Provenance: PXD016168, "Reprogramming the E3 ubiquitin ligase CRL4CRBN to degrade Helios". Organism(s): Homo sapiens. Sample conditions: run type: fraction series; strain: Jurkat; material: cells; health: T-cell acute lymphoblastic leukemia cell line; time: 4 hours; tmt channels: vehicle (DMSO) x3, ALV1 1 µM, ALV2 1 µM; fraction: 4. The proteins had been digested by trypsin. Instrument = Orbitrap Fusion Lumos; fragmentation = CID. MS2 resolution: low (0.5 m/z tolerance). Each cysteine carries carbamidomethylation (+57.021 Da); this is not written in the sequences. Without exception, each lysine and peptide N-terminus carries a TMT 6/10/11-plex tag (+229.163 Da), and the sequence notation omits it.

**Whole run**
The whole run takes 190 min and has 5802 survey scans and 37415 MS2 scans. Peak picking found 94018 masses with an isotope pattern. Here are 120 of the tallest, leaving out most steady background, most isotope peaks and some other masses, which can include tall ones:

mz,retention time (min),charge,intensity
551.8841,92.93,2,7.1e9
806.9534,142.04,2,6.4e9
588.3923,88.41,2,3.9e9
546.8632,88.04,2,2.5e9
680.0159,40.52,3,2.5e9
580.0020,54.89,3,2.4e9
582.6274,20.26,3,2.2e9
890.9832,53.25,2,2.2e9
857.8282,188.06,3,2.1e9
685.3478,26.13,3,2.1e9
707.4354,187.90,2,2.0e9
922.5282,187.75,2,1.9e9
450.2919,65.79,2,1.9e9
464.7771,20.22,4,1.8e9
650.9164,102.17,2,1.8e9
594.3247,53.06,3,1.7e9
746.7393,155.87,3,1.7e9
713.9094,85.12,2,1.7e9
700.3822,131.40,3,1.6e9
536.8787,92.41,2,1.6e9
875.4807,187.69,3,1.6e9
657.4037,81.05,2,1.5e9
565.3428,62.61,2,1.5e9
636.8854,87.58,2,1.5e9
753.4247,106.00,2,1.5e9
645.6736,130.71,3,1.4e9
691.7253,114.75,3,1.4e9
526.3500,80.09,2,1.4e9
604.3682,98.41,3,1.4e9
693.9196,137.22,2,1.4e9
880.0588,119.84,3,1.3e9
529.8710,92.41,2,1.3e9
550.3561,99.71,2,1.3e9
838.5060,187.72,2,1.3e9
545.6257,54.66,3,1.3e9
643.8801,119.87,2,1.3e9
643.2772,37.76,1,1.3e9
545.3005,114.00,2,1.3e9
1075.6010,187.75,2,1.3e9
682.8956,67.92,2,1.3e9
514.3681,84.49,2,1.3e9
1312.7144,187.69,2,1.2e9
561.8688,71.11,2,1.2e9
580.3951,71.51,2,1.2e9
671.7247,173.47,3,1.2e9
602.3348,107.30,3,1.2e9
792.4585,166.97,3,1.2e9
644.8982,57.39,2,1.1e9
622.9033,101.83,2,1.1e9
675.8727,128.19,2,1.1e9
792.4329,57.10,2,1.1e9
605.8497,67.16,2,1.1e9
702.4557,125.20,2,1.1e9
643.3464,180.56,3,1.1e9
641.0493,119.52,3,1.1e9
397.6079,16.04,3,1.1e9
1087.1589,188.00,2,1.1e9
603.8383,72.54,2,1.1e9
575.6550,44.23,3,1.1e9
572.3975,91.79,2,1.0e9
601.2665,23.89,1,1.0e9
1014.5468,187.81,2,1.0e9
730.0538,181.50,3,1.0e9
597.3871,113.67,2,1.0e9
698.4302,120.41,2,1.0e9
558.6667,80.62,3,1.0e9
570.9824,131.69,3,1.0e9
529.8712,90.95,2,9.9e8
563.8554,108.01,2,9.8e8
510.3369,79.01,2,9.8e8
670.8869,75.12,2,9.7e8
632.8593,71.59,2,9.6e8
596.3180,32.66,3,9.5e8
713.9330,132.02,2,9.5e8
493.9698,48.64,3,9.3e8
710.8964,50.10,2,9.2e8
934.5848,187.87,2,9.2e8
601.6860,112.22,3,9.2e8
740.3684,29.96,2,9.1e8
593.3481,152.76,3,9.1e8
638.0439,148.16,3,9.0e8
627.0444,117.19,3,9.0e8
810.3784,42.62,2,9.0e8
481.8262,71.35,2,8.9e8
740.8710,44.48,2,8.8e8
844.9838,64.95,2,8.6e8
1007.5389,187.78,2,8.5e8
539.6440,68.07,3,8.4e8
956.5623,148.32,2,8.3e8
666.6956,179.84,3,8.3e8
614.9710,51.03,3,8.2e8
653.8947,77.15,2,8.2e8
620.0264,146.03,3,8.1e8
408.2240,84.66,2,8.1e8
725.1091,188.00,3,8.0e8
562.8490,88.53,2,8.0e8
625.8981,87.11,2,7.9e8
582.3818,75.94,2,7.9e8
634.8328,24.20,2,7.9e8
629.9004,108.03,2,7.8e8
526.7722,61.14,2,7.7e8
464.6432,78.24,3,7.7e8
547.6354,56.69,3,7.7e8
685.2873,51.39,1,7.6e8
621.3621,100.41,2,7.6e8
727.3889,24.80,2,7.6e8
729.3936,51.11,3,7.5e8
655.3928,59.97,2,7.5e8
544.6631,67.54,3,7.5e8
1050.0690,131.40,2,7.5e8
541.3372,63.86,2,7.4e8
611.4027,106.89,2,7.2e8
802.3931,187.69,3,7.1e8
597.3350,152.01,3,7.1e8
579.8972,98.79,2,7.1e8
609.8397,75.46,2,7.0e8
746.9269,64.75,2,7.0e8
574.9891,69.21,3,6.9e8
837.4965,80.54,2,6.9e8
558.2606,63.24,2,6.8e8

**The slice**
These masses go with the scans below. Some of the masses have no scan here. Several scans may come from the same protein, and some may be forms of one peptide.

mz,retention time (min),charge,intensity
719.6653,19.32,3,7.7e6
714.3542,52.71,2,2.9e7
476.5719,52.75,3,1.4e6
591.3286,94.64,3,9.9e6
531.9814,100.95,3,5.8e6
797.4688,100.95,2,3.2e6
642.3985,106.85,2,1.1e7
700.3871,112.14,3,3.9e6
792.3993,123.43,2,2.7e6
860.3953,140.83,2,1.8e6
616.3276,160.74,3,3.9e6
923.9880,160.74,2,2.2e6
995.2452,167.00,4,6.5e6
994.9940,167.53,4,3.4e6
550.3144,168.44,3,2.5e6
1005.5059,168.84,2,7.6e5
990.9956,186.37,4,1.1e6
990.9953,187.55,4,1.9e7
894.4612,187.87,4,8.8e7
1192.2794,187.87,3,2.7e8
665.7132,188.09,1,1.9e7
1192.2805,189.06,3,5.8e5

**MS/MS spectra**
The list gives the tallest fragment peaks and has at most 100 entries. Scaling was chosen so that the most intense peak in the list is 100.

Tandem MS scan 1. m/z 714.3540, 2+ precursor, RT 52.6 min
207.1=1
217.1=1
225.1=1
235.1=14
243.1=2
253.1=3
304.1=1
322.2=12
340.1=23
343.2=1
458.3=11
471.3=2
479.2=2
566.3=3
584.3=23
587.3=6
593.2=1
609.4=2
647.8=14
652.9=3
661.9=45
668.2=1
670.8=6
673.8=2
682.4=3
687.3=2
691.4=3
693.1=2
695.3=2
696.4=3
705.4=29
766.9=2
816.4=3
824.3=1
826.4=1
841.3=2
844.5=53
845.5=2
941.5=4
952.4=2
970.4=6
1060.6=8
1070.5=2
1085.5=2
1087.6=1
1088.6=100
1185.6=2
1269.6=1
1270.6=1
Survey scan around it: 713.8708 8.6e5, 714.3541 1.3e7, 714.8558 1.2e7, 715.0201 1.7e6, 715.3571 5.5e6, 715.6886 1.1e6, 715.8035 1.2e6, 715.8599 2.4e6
What each peak is: 243.1 (y2) | 340.1 (y3) | 584.3 (y5) | 970.4 (y8) | 458.3 (b2) | 587.3 (b3) | 844.5 (b5) | 941.5 (b6) | 1088.6 (b7) | 1185.6 (b8) | 661.9 (b9++) | 322.2 (y3-H2O) | 566.3 (y5-H2O) | 695.3 (y6-H2O) | 826.4 (b5-H2O) | 1070.5 (b7-H2O) | 652.9 (b9-H2O++) | 687.3 (a4) | 816.4 (a5) | 1060.6 (a7) | 705.4 (precursor-H2O++) | 845.5 (b5 isotope)
Leading candidate: LDEQEPFPHS (near certain, 99%)

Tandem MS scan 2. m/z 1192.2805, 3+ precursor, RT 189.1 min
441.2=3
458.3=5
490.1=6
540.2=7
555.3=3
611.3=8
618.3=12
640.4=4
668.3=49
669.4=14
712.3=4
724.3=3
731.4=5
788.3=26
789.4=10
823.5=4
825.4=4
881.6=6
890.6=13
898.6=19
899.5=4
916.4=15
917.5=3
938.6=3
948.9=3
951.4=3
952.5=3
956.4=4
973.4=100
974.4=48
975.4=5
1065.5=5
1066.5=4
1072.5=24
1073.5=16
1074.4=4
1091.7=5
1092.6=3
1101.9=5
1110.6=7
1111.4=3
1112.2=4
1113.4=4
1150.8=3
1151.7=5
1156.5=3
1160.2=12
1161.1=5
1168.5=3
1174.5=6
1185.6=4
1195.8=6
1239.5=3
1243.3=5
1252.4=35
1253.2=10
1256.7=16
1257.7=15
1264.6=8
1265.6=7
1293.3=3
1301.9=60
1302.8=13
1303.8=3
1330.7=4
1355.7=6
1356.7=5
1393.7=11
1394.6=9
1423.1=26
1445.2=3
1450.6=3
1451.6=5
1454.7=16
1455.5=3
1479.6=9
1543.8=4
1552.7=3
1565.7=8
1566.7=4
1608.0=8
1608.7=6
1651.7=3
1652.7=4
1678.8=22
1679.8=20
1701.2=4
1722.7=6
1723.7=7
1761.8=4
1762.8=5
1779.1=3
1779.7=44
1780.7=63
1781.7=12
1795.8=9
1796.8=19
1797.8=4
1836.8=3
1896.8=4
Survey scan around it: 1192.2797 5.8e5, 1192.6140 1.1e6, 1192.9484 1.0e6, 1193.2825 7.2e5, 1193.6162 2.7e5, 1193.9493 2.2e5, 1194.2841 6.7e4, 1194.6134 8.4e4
What each peak is: 490.1 (y4) | 618.3 (y5) | 731.4 (y6) | 788.3 (y7) | 916.4 (y8) | 973.4 (y9) | 1072.5 (y10) | 1185.6 (y11) | 1256.7 (y12) | 1355.7 (y13) | 1795.8 (y17) | 898.6 (y17++) | 1896.8 (y18) | 948.9 (y18++) | 1091.7 (y21++) | 458.3 (b2) | 555.3 (b3) | 668.3 (b4) | 951.4 (b6) | 1065.5 (b7) | 1264.6 (b9) | 1393.7 (b10) | 1450.6 (b11) | 1565.7 (b12) | 1678.8 (b13) | 1779.7 (b14) | 890.6 (b14++) | 1110.6 (b18++) | 1160.2 (b19++) | 1252.4 (b21++) | 1301.9 (b22++) | 1423.1 (b25++) | 1479.6 (b26++) | 1608.0 (b28++) | 956.4 (y9-NH3) | 1454.7 (y14 or y27++) | 669.4 (b4 isotope) | 789.4 (y7 isotope) | 917.5 (y8 isotope) | 974.4 (y9 isotope) | 1066.5 (b7 isotope) | 1073.5 (y10 isotope) | 1257.7 (y12 isotope) | 1265.6 (b9 isotope) | 1356.7 (y13 isotope) | 1394.6 (b10 isotope) | 1679.8 (b13 isotope)
Leading candidate: VEPIPWNQAEGDLTPDEVVALVGQGLQEGER (near certain, 99%)

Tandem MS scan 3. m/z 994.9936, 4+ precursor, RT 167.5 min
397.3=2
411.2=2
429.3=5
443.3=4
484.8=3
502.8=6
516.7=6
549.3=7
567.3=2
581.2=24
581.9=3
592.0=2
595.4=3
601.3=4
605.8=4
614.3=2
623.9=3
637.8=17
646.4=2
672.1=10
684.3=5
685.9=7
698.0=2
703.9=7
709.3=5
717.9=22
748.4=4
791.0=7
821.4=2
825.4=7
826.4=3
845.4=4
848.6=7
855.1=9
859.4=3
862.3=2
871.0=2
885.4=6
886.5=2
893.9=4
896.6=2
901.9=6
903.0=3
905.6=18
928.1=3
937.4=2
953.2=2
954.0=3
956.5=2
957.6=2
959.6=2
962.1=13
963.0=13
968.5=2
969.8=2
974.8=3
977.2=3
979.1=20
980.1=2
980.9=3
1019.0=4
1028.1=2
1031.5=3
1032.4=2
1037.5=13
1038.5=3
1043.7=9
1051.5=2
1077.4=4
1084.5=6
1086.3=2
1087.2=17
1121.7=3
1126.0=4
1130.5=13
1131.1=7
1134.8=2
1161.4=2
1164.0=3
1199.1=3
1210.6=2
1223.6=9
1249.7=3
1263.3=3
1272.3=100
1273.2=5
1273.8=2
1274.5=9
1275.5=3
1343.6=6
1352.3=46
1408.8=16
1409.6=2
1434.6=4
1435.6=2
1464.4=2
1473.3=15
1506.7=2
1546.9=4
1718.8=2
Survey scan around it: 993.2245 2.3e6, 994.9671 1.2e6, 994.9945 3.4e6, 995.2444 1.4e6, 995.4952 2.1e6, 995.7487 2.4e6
What each peak is: 595.4 (y5) | 825.4 (y7) | 1037.5 (y9) | 855.1 (y13++) | 905.6 (y14++) | 962.1 (y15++) | 1043.7 (y16++) | 1087.2 (y17++) | 1130.5 (y18++) | 1223.6 (y19++) | 1272.3 (y20++) | 1352.3 (y21++) | 1408.8 (y22++) | 1473.3 (y23++) | 1546.9 (y24++) | 601.3 (b3) | 748.4 (b4) | 885.4 (b5) | 581.2 (b7++) | 1274.5 (b8) | 637.8 (b8++) | 1434.6 (b9) | 717.9 (b9++) | 1028.1 (b14++) | 1084.5 (b15++) | 1199.1 (b18++) | 886.5 (b5 isotope) | 1038.5 (y9 isotope) | 1275.5 (b8 isotope) | 1435.6 (b9 isotope)
Leading candidate: QENM[+15.9949]HFEICPWSSYLTGAWKPDTEHAVIR (near certain, 99%)

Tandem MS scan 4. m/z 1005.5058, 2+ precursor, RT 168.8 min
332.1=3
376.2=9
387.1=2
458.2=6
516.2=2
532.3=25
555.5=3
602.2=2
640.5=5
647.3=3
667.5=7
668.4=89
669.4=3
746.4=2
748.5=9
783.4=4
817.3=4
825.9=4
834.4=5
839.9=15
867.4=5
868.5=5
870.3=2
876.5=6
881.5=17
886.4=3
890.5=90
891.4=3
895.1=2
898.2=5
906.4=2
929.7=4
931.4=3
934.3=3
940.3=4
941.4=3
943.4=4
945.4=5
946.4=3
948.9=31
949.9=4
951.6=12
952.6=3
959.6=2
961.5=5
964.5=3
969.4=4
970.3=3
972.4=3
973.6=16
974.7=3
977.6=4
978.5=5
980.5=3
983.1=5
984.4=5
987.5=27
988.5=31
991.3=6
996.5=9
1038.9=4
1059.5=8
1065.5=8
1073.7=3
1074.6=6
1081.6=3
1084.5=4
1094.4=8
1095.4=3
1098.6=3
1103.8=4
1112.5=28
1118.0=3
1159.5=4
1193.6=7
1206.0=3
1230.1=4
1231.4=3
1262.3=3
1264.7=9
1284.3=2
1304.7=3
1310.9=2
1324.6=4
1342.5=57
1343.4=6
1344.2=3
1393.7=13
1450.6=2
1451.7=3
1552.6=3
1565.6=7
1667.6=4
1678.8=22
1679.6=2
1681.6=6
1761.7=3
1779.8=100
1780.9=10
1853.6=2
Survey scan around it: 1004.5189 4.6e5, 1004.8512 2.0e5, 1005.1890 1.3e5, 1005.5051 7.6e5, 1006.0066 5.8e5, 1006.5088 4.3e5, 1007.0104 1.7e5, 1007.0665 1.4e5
Compared with scan 2, the neutral mass is about 1564.82 Da lighter. The peaks in common include that scan's b6, b7, b9, b10, b11, b12, b13 and b14. Shifted by that mass: scan 2's y18 to 332.1 (y3 here).
What each peak is: 332.1 (y3) | 746.4 (y7) | 817.3 (y8) | 945.4 (y9) | 1059.5 (y10) | 1342.5 (y12) | 1552.6 (y14) | 1681.6 (y15) | 458.2 (b2) | 668.4 (b4) | 951.6 (b6) | 1065.5 (b7) | 1193.6 (b8) | 1264.7 (b9) | 1393.7 (b10) | 1450.6 (b11) | 1565.6 (b12) | 1678.8 (b13) | 1779.8 (b14) | 1324.6 (y12-H2O) | 748.5 (b5-NH3) | 640.5 (a4) | 996.5 (precursor-H2O++) | 669.4 (b4 isotope) | 946.4 (y9 isotope) | 952.6 (b6 isotope) | 1343.4 (y12 isotope) | 1679.6 (b13 isotope) | 1780.9 (b14 isotope)
Leading candidate: VEPIPWNQAEGDLTPD (near certain, 99%)

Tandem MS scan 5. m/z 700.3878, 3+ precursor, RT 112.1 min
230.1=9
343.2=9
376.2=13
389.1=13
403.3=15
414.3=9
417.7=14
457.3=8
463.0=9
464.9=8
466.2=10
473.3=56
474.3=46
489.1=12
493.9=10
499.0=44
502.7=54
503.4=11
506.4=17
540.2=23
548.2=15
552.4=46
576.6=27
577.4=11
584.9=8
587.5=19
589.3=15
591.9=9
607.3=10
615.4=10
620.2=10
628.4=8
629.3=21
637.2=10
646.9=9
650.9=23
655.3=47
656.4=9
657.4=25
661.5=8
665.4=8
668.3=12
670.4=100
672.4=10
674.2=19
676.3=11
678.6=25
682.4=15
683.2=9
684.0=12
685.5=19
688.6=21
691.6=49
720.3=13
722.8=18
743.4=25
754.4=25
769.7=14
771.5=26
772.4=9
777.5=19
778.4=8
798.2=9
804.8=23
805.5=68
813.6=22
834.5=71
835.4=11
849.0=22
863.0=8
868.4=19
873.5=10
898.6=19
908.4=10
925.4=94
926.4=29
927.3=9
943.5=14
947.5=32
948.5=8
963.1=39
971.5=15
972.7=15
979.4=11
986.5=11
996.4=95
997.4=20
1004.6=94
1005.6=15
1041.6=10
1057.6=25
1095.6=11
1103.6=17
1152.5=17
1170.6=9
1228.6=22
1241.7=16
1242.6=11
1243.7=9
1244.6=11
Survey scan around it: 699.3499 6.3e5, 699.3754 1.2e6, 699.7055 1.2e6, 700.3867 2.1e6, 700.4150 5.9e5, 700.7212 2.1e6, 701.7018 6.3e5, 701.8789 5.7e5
What each peak is: 403.3 (y3) | 540.2 (y4) | 655.3 (y5) | 754.4 (y6) | 868.4 (y7) | 925.4 (y8) | 996.4 (y9) | 499.0 (y9++) | 1095.6 (y10) | 548.2 (y10++) | 1152.5 (y11) | 343.2 (b1) | 506.4 (b2) | 777.5 (b5) | 834.5 (b6) | 947.5 (b7) | 1004.6 (b8) | 1103.6 (b9) | 552.4 (b9++) | 722.8 (b13++) | 849.0 (b15++) | 898.6 (b16++) | 963.1 (b17++) | 908.4 (y8-NH3) | 589.3 (b3-H2O) | 986.5 (b8-H2O) | 656.4 (y5 isotope) | 778.4 (b5 isotope) | 835.4 (b6 isotope) | 926.4 (y8 isotope) | 948.5 (b7 isotope) | 997.4 (y9 isotope) | 1005.6 (b8 isotope)
Leading candidate: IYTLGGLGVAGNVDHVER (near certain, 99%)

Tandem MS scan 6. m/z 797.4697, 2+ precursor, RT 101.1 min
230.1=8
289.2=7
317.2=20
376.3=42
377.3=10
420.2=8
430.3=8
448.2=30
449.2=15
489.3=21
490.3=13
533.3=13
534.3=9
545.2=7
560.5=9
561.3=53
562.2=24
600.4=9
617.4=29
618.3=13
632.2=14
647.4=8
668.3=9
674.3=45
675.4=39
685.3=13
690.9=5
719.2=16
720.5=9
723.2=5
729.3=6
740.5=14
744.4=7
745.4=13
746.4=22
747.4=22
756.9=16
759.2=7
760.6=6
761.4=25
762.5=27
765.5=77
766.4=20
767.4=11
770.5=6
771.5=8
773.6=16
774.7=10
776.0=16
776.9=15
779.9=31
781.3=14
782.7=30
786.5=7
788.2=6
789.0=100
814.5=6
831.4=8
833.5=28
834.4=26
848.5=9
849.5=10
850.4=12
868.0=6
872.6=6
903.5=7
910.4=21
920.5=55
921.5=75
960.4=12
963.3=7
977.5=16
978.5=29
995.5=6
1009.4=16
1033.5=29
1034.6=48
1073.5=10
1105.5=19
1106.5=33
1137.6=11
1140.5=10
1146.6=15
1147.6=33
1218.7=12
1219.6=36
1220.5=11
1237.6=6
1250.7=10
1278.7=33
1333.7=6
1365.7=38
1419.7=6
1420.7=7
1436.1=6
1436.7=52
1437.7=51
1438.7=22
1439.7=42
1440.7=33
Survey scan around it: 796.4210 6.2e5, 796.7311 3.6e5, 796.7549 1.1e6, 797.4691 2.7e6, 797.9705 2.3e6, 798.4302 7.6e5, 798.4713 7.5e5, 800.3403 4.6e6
What each peak is: 376.3 (y1) | 489.3 (y2) | 617.4 (y3) | 746.4 (y4) | 833.5 (y5) | 920.5 (y6) | 1033.5 (y7) | 1146.6 (y8) | 317.2 (b1) | 448.2 (b2) | 561.3 (b3) | 674.3 (b4) | 761.4 (b5) | 848.5 (b6) | 977.5 (b7) | 1105.5 (b8) | 1218.7 (b9) | 729.3 (y4-NH3) | 903.5 (y6-NH3) | 430.3 (b2-H2O) | 744.4 (b5-NH3) | 289.2 (a1) | 420.2 (a2) | 533.3 (a3) | 377.3 (y1 isotope) | 562.2 (b3 isotope) | 618.3 (y3 isotope)
Leading candidate: SMLLSSEQLK (near certain, 99%)

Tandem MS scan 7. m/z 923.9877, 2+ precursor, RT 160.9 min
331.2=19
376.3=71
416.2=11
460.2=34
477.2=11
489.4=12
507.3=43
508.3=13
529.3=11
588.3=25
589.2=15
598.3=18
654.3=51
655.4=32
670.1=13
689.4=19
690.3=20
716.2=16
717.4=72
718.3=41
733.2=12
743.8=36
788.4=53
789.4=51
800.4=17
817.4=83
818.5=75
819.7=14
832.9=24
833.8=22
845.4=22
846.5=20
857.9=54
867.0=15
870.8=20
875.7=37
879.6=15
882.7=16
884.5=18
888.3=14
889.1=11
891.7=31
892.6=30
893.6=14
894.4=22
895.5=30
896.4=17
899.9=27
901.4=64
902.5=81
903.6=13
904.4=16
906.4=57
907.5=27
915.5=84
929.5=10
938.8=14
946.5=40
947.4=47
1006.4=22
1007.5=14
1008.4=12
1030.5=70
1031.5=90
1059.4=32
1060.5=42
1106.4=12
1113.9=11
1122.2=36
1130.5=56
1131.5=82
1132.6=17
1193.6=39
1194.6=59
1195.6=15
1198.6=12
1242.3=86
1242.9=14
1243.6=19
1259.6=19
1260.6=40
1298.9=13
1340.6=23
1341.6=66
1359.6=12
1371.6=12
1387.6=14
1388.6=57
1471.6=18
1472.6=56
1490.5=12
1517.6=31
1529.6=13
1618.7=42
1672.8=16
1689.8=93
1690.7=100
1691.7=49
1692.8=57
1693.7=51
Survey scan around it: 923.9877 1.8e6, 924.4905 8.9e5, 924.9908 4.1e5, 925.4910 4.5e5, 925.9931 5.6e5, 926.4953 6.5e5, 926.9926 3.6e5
What each peak is: 376.3 (y1) | 507.3 (y2) | 654.3 (y3) | 817.4 (y4) | 946.5 (y5) | 1059.4 (y6) | 1130.5 (y7) | 1259.6 (y8) | 1387.6 (y9) | 331.2 (b1) | 460.2 (b2) | 588.3 (b3) | 717.4 (b4) | 788.4 (b5) | 901.4 (b6) | 1030.5 (b7) | 1193.6 (b8) | 1340.6 (b9) | 1471.6 (b10) | 800.4 (y4-NH3) | 929.5 (y5-NH3) | 884.5 (b6-NH3) | 689.4 (a4) | 508.3 (y2 isotope) | 718.3 (b4 isotope)
Leading candidate: TEQEALEYFMK (near certain, 99%)

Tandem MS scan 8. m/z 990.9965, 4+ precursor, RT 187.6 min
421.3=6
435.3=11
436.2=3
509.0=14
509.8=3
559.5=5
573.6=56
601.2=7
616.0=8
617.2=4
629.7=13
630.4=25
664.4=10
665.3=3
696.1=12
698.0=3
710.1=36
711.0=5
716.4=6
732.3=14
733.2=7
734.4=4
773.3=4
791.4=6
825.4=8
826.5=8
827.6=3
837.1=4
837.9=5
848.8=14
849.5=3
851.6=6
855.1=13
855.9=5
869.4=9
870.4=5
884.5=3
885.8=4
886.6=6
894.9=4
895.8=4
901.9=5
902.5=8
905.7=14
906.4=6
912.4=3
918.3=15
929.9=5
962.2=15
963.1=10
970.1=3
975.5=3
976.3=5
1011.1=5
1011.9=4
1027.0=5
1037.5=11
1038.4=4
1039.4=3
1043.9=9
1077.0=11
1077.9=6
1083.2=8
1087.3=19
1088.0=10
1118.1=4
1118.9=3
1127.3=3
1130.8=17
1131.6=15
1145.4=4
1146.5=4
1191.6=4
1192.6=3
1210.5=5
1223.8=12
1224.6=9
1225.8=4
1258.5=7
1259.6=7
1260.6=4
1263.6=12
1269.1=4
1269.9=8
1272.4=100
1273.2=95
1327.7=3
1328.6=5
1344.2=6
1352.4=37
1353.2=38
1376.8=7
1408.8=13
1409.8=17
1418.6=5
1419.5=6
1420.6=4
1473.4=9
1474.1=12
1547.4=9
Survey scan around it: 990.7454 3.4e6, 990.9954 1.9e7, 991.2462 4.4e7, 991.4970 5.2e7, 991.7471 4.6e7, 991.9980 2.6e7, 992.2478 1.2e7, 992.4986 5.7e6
Relative to scan 3, this peptide measures about 15.99 Da lighter. The peaks in common include scan 3's y16++, y17++, y18++, y19++, y20++, y21++, y22++ and y23++. Moved by the same mass, divided by the ion's charge: that scan's b4 to 732.3, b5 to 869.4, b8 to 1258.5, b8++ to 629.7, b9 to 1418.6.
What each peak is: 825.4 (y7) | 1037.5 (y9) | 855.1 (y13++) | 905.7 (y14++) | 962.2 (y15++) | 1043.9 (y16++) | 696.1 (y16+++) | 1087.3 (y17++) | 1130.8 (y18++) | 1223.8 (y19++) | 1272.4 (y20++) | 848.8 (y20+++) | 1352.4 (y21++) | 1408.8 (y22++) | 1473.4 (y23++) | 601.2 (b3) | 732.3 (b4) | 869.4 (b5) | 435.3 (b5++) | 509.0 (b6++) | 1145.4 (b7) | 1258.5 (b8) | 629.7 (b8++) | 1418.6 (b9) | 710.1 (b9++) | 1376.8 (y10-H2O) | 573.6 (b7++ or a3) | 733.2 (b4 isotope) | 870.4 (b5 isotope) | 1038.4 (y9 isotope)
Leading candidate: QENMHFEICPWSSYLTGAWKPDTEHAVIR (near certain, 99%)

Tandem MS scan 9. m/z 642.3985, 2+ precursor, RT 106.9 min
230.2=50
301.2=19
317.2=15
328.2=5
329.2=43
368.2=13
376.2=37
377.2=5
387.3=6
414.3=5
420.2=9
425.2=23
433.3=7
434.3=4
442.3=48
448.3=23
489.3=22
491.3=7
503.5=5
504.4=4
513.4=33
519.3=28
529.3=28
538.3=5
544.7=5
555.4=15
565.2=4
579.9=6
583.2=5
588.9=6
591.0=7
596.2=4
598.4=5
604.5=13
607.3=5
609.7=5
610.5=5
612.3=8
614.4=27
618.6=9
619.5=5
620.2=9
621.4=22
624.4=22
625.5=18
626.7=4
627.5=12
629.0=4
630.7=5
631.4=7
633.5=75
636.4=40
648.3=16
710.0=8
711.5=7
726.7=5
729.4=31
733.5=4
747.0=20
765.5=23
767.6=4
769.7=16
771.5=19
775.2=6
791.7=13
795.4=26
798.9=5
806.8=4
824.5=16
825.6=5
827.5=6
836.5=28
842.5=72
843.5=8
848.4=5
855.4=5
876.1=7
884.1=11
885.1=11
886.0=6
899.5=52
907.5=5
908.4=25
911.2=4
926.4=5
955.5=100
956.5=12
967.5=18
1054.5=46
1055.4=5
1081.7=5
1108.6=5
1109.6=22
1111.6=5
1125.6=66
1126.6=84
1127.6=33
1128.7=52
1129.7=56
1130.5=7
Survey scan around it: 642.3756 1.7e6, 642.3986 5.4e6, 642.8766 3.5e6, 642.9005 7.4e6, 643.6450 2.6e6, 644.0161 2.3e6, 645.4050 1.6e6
What each peak is: 555.4 (y5) | 771.5 (y7) | 842.5 (y8) | 955.5 (y9) | 329.2 (b1) | 513.4 (b3) | 729.4 (b5) | 899.5 (b7) | 1109.6 (b9) | 368.2 (y3-NH3) | 425.2 (y4-NH3) | 538.3 (y5-NH3) | 711.5 (b5-H2O) | 824.5 (b6-H2O) | 301.2 (a1) | 414.3 (a2) | 614.4 (a4) | 1081.7 (a9) | 442.3 (y4 or b2) | 624.4 (b4-H2O or y6-H2O) | 633.5 (precursor-H2O++) | 825.6 (b6-H2O isotope) | 843.5 (y8 isotope) | 956.5 (y9 isotope)
Leading candidate: VLAESLGPLR (near certain, 99%)

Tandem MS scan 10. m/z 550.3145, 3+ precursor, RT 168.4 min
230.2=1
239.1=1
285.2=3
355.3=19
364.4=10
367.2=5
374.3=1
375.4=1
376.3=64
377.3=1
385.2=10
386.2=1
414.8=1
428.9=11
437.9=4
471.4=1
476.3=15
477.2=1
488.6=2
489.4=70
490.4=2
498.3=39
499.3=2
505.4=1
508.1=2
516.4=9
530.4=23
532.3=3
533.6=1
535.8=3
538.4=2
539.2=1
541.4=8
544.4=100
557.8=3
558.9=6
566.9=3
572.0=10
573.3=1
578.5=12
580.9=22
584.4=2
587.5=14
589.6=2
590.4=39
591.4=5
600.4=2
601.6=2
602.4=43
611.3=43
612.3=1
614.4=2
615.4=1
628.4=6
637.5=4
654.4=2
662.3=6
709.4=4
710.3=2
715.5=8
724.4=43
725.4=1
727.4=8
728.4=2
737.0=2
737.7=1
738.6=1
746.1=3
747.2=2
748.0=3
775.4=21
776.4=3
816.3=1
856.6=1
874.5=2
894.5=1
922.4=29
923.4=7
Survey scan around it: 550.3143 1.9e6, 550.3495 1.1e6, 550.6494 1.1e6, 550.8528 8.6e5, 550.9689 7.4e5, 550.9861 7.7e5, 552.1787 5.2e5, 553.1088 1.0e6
What each peak is: 376.3 (y1) | 489.4 (y2) | 590.4 (y3) | 727.4 (y4) | 364.4 (y4++) | 437.9 (y5++) | 587.5 (y7++) | 476.3 (b2) | 662.3 (b3) | 775.4 (b4) | 922.4 (b5) | 530.4 (b6++) | 580.9 (b7++) | 637.5 (b8++) | 709.4 (y4-H2O) | 355.3 (y4-H2O++) | 428.9 (y5-H2O++) | 578.5 (y7-H2O++) | 572.0 (b7-H2O++) | 544.4 (precursor-H2O+++) | 377.3 (y1 isotope) | 477.2 (b2 isotope) | 490.4 (y2 isotope) | 591.4 (y3 isotope) | 710.3 (y4-H2O isotope) | 728.4 (y4 isotope) | 776.4 (b4 isotope) | 923.4 (b5 isotope)
Leading candidate: MDWIFHTIK (near certain, 99%)

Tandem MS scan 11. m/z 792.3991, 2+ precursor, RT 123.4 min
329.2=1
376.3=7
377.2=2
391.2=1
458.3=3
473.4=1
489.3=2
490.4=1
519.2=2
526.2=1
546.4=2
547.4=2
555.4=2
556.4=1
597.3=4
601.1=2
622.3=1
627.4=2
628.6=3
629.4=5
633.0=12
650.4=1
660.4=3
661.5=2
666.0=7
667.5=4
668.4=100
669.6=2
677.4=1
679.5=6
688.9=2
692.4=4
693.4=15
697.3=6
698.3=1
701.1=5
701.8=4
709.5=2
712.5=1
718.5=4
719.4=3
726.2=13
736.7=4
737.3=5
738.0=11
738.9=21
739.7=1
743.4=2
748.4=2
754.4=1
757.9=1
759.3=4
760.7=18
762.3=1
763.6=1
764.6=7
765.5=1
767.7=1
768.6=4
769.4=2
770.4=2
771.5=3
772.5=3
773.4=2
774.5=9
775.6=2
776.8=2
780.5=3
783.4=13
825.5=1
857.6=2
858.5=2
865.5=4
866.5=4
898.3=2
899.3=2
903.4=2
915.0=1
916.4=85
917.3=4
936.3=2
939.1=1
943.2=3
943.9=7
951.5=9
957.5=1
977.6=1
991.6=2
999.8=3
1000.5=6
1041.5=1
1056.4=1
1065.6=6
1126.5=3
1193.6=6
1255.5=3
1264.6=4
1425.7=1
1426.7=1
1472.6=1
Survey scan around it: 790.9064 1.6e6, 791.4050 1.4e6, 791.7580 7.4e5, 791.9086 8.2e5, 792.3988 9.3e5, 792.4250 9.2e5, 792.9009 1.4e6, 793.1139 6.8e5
Against scan 4, this peptide measures about 426.21 Da lighter. Recurring here: scan 4's b2, b4, b6, b7, b8 and b9. Shifted by that mass: that scan's y12 to 916.4 (y8 here), y14 to 1126.5 (y10 here), y15 to 1255.5 (y11 here).
What each peak is: 916.4 (y8) | 1126.5 (y10) | 1255.5 (y11) | 458.3 (b2) | 668.4 (b4) | 951.5 (b6) | 1065.6 (b7) | 1193.6 (b8) | 1264.6 (b9) | 898.3 (y8-H2O) | 783.4 (precursor-H2O++) | 669.6 (b4 isotope) | 917.3 (y8 isotope)
Leading candidate: VEPIPWNQAEGD (near certain, 99%)

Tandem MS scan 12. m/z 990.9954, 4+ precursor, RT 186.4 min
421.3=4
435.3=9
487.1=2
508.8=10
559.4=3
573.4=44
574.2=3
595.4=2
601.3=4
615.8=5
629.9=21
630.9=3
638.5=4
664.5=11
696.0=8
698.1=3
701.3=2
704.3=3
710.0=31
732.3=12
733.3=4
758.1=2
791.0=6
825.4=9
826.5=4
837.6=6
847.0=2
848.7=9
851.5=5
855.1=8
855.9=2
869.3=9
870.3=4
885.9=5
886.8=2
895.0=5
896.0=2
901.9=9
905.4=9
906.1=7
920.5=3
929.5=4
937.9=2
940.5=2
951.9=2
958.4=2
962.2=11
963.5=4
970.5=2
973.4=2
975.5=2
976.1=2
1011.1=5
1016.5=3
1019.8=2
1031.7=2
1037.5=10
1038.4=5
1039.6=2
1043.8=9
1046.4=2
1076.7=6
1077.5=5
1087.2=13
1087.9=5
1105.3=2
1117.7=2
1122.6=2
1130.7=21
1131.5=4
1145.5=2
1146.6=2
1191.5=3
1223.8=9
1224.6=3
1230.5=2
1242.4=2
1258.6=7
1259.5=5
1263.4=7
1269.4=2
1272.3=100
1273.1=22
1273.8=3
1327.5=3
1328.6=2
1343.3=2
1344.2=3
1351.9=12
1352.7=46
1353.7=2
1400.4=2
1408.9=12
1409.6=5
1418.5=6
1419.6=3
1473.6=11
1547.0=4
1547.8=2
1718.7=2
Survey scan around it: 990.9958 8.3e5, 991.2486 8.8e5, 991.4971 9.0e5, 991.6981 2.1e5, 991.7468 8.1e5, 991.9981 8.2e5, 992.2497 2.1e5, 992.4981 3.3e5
The same precursor as scan 8. The peaks in common include scan 8's y17++, y18++, y19++, y20++, y20+++, y21++, y22++ and y23++.
What each peak is: 595.4 (y5) | 825.4 (y7) | 940.5 (y8) | 1037.5 (y9) | 855.1 (y13++) | 905.4 (y14++) | 962.2 (y15++) | 1043.8 (y16++) | 696.0 (y16+++) | 1087.2 (y17++) | 1130.7 (y18++) | 1223.8 (y19++) | 1272.3 (y20++) | 848.7 (y20+++) | 1351.9 (y21++) | 901.9 (y21+++) | 1408.9 (y22++) | 1473.6 (y23++) | 1547.0 (y24++) | 487.1 (b2) | 601.3 (b3) | 732.3 (b4) | 869.3 (b5) | 435.3 (b5++) | 1016.5 (b6) | 508.8 (b6++) | 1145.5 (b7) | 1258.6 (b8) | 629.9 (b8++) | 1418.5 (b9) | 710.0 (b9++) | 573.4 (b7++ or a3) | 733.3 (b4 isotope) | 870.3 (b5 isotope) | 1038.4 (y9 isotope) | 1259.5 (b8 isotope) | 1419.6 (b9 isotope)
Leading candidate: QENMHFEICPWSSYLTGAWKPDTEHAVIR (near certain, 99%)

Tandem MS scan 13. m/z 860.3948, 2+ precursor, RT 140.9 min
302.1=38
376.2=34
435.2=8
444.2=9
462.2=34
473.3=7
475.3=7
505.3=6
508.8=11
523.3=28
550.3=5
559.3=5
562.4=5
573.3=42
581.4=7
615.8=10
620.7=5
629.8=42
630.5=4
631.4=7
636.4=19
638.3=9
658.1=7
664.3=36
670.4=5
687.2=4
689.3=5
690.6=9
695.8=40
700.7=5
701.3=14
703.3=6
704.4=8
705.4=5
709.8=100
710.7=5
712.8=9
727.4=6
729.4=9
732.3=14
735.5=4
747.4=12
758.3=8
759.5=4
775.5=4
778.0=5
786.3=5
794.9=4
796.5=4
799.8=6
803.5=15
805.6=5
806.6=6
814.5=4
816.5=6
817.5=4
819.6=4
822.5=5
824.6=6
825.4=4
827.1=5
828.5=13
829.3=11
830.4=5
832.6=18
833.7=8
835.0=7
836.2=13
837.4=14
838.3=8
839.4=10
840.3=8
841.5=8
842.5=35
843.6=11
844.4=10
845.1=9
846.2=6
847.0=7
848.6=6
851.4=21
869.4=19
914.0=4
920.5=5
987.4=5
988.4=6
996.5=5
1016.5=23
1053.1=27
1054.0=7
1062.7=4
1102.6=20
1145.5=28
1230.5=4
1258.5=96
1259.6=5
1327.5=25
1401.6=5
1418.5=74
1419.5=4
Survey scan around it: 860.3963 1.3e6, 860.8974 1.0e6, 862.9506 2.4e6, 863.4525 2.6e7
Relative to scan 12, this peptide measures about 2241.18 Da lighter. Recurring here: that scan's b5, b6, b6++, b7, b8, b8++, b9 and b9++.
What each peak is: 302.1 (y2) | 462.2 (y3) | 988.4 (y7) | 732.3 (b4) | 869.4 (b5) | 1016.5 (b6) | 508.8 (b6++) | 1145.5 (b7) | 1258.5 (b8) | 629.8 (b8++) | 1418.5 (b9) | 709.8 (b9++) | 758.3 (b10++) | 444.2 (y3-H2O) | 1401.6 (b9-NH3) | 573.3 (a3) | 1259.6 (b8 isotope) | 1419.5 (b9 isotope)
Leading candidate: QENMHFEICPW (near certain, 99%)

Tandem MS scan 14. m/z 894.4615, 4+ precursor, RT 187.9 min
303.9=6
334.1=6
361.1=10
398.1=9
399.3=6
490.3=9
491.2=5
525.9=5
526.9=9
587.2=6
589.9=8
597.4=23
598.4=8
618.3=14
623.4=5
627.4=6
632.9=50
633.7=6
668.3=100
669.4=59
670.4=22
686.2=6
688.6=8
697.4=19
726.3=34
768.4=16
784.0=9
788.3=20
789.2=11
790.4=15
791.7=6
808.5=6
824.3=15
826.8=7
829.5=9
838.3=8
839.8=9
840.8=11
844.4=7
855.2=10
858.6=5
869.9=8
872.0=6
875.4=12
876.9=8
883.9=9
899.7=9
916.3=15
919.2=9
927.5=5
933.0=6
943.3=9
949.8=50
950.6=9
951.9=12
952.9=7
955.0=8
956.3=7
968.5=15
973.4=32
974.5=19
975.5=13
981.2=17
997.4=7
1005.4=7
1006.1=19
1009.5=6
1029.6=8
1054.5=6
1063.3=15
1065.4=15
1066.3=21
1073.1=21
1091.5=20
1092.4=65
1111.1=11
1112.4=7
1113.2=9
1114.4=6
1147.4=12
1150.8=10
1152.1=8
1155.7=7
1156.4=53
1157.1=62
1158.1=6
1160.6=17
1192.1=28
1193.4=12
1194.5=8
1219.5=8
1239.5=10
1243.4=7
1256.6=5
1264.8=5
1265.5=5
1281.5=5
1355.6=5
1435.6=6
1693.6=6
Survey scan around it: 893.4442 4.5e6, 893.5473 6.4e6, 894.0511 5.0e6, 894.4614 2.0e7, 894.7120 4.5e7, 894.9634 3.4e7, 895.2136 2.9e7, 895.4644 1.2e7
The same neutral mass as scan 2, in a different charge state. Shared peaks include that scan's y4, y5, y7, y8, y9, y12, y13 and y21++.
What each peak is: 303.9 (y2) | 361.1 (y3) | 490.3 (y4) | 618.3 (y5) | 788.3 (y7) | 916.3 (y8) | 973.4 (y9) | 1256.6 (y12) | 1355.6 (y13) | 1005.4 (y19++) | 1063.3 (y20++) | 1091.5 (y21++) | 1156.4 (y22++) | 1192.1 (y23++) | 668.3 (b4) | 1065.4 (b7) | 1193.4 (b8) | 597.4 (b8++) | 632.9 (b9++) | 1239.5 (y12-NH3) | 789.2 (y7 isotope) | 974.5 (y9 isotope) | 1194.5 (b8 isotope)
Leading candidate: VEPIPWNQAEGDLTPDEVVALVGQGLQEGER (near certain, 99%)

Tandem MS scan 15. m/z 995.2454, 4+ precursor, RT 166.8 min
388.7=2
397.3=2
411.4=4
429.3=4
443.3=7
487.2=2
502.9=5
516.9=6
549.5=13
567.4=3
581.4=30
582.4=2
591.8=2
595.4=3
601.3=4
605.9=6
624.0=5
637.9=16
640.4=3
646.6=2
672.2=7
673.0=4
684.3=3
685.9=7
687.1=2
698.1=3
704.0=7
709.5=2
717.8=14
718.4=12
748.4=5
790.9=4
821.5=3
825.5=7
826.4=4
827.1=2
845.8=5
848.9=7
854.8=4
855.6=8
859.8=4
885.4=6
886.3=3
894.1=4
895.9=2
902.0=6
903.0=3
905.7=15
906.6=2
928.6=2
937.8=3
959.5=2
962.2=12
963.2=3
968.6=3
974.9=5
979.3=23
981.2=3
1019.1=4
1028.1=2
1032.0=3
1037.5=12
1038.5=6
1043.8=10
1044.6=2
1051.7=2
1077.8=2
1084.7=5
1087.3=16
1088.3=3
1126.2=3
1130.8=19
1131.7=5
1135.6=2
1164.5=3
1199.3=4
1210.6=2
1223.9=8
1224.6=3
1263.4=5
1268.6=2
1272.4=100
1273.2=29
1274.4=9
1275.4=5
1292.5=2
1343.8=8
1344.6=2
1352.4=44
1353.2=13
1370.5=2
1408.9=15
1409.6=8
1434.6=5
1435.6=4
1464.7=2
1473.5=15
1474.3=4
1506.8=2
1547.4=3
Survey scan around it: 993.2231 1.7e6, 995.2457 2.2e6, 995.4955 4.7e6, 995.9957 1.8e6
What each peak is: 595.4 (y5) | 825.5 (y7) | 1037.5 (y9) | 905.7 (y14++) | 962.2 (y15++) | 1043.8 (y16++) | 1087.3 (y17++) | 1130.8 (y18++) | 1223.9 (y19++) | 1272.4 (y20++) | 1352.4 (y21++) | 1408.9 (y22++) | 1473.5 (y23++) | 487.2 (b2) | 601.3 (b3) | 748.4 (b4) | 885.4 (b5) | 581.4 (b7++) | 637.9 (b8++) | 1434.6 (b9) | 717.8 (b9++) | 1028.1 (b14++) | 826.4 (y7 isotope) | 886.3 (b5 isotope) | 1038.5 (y9 isotope) | 1435.6 (b9 isotope)
Leading candidate: QENM[+15.9949]HFEICPWSSYLTGAWKPDTEHAVIR as its M+1 isotope (near certain, 99%)

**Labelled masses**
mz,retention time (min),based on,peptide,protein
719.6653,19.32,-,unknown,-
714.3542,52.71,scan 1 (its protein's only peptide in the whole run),LDEQEPFPHS,GATC (rests on one peptide)
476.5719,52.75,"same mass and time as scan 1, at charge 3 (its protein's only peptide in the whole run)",LDEQEPFPHS,GATC (rests on one peptide)
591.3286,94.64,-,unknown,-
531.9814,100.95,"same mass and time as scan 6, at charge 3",SMLLSSEQLK,PIK3CA
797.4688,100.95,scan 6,SMLLSSEQLK,PIK3CA
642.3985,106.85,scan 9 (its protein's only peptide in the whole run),VLAESLGPLR,TPRN (rests on one peptide)
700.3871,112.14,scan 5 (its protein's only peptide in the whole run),IYTLGGLGVAGNVDHVER,KLHL29 (rests on one peptide)
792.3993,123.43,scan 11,VEPIPWNQAEGD,ADA
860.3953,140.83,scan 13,QENMHFEICPW,ADA
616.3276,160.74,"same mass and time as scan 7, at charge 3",TEQEALEYFMK,PIK3CA
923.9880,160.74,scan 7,TEQEALEYFMK,PIK3CA
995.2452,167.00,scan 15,QENM[+15.9949]HFEICPWSSYLTGAWKPDTEHAVIR as its M+1 isotope,ADA
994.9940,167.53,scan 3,QENM[+15.9949]HFEICPWSSYLTGAWKPDTEHAVIR,ADA
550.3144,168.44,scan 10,MDWIFHTIK,PIK3CA
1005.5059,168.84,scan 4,VEPIPWNQAEGDLTPD,ADA
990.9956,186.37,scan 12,QENMHFEICPWSSYLTGAWKPDTEHAVIR,ADA
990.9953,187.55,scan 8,QENMHFEICPWSSYLTGAWKPDTEHAVIR,ADA
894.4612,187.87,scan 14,VEPIPWNQAEGDLTPDEVVALVGQGLQEGER,ADA
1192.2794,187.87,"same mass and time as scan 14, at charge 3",VEPIPWNQAEGDLTPDEVVALVGQGLQEGER,ADA
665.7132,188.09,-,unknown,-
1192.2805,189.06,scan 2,VEPIPWNQAEGDLTPDEVVALVGQGLQEGER,ADA

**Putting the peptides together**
- Scans 2, 3, 4, 8, 11, 12, 13, 14 and 15: 5 peptides of Adenosine deaminase (ADA, P00813). These scans cover residues 112-142 and 254-282 of its 363 residues.
- Scans 6, 7 and 10: 3 peptides of Phosphatidylinositol 4,5-bisphosphate 3-kinase catalytic subunit alpha isoform (PIK3CA, P42336). These scans cover residues 231-240, 1031-1041 and 1055-1063 of its 1068 residues.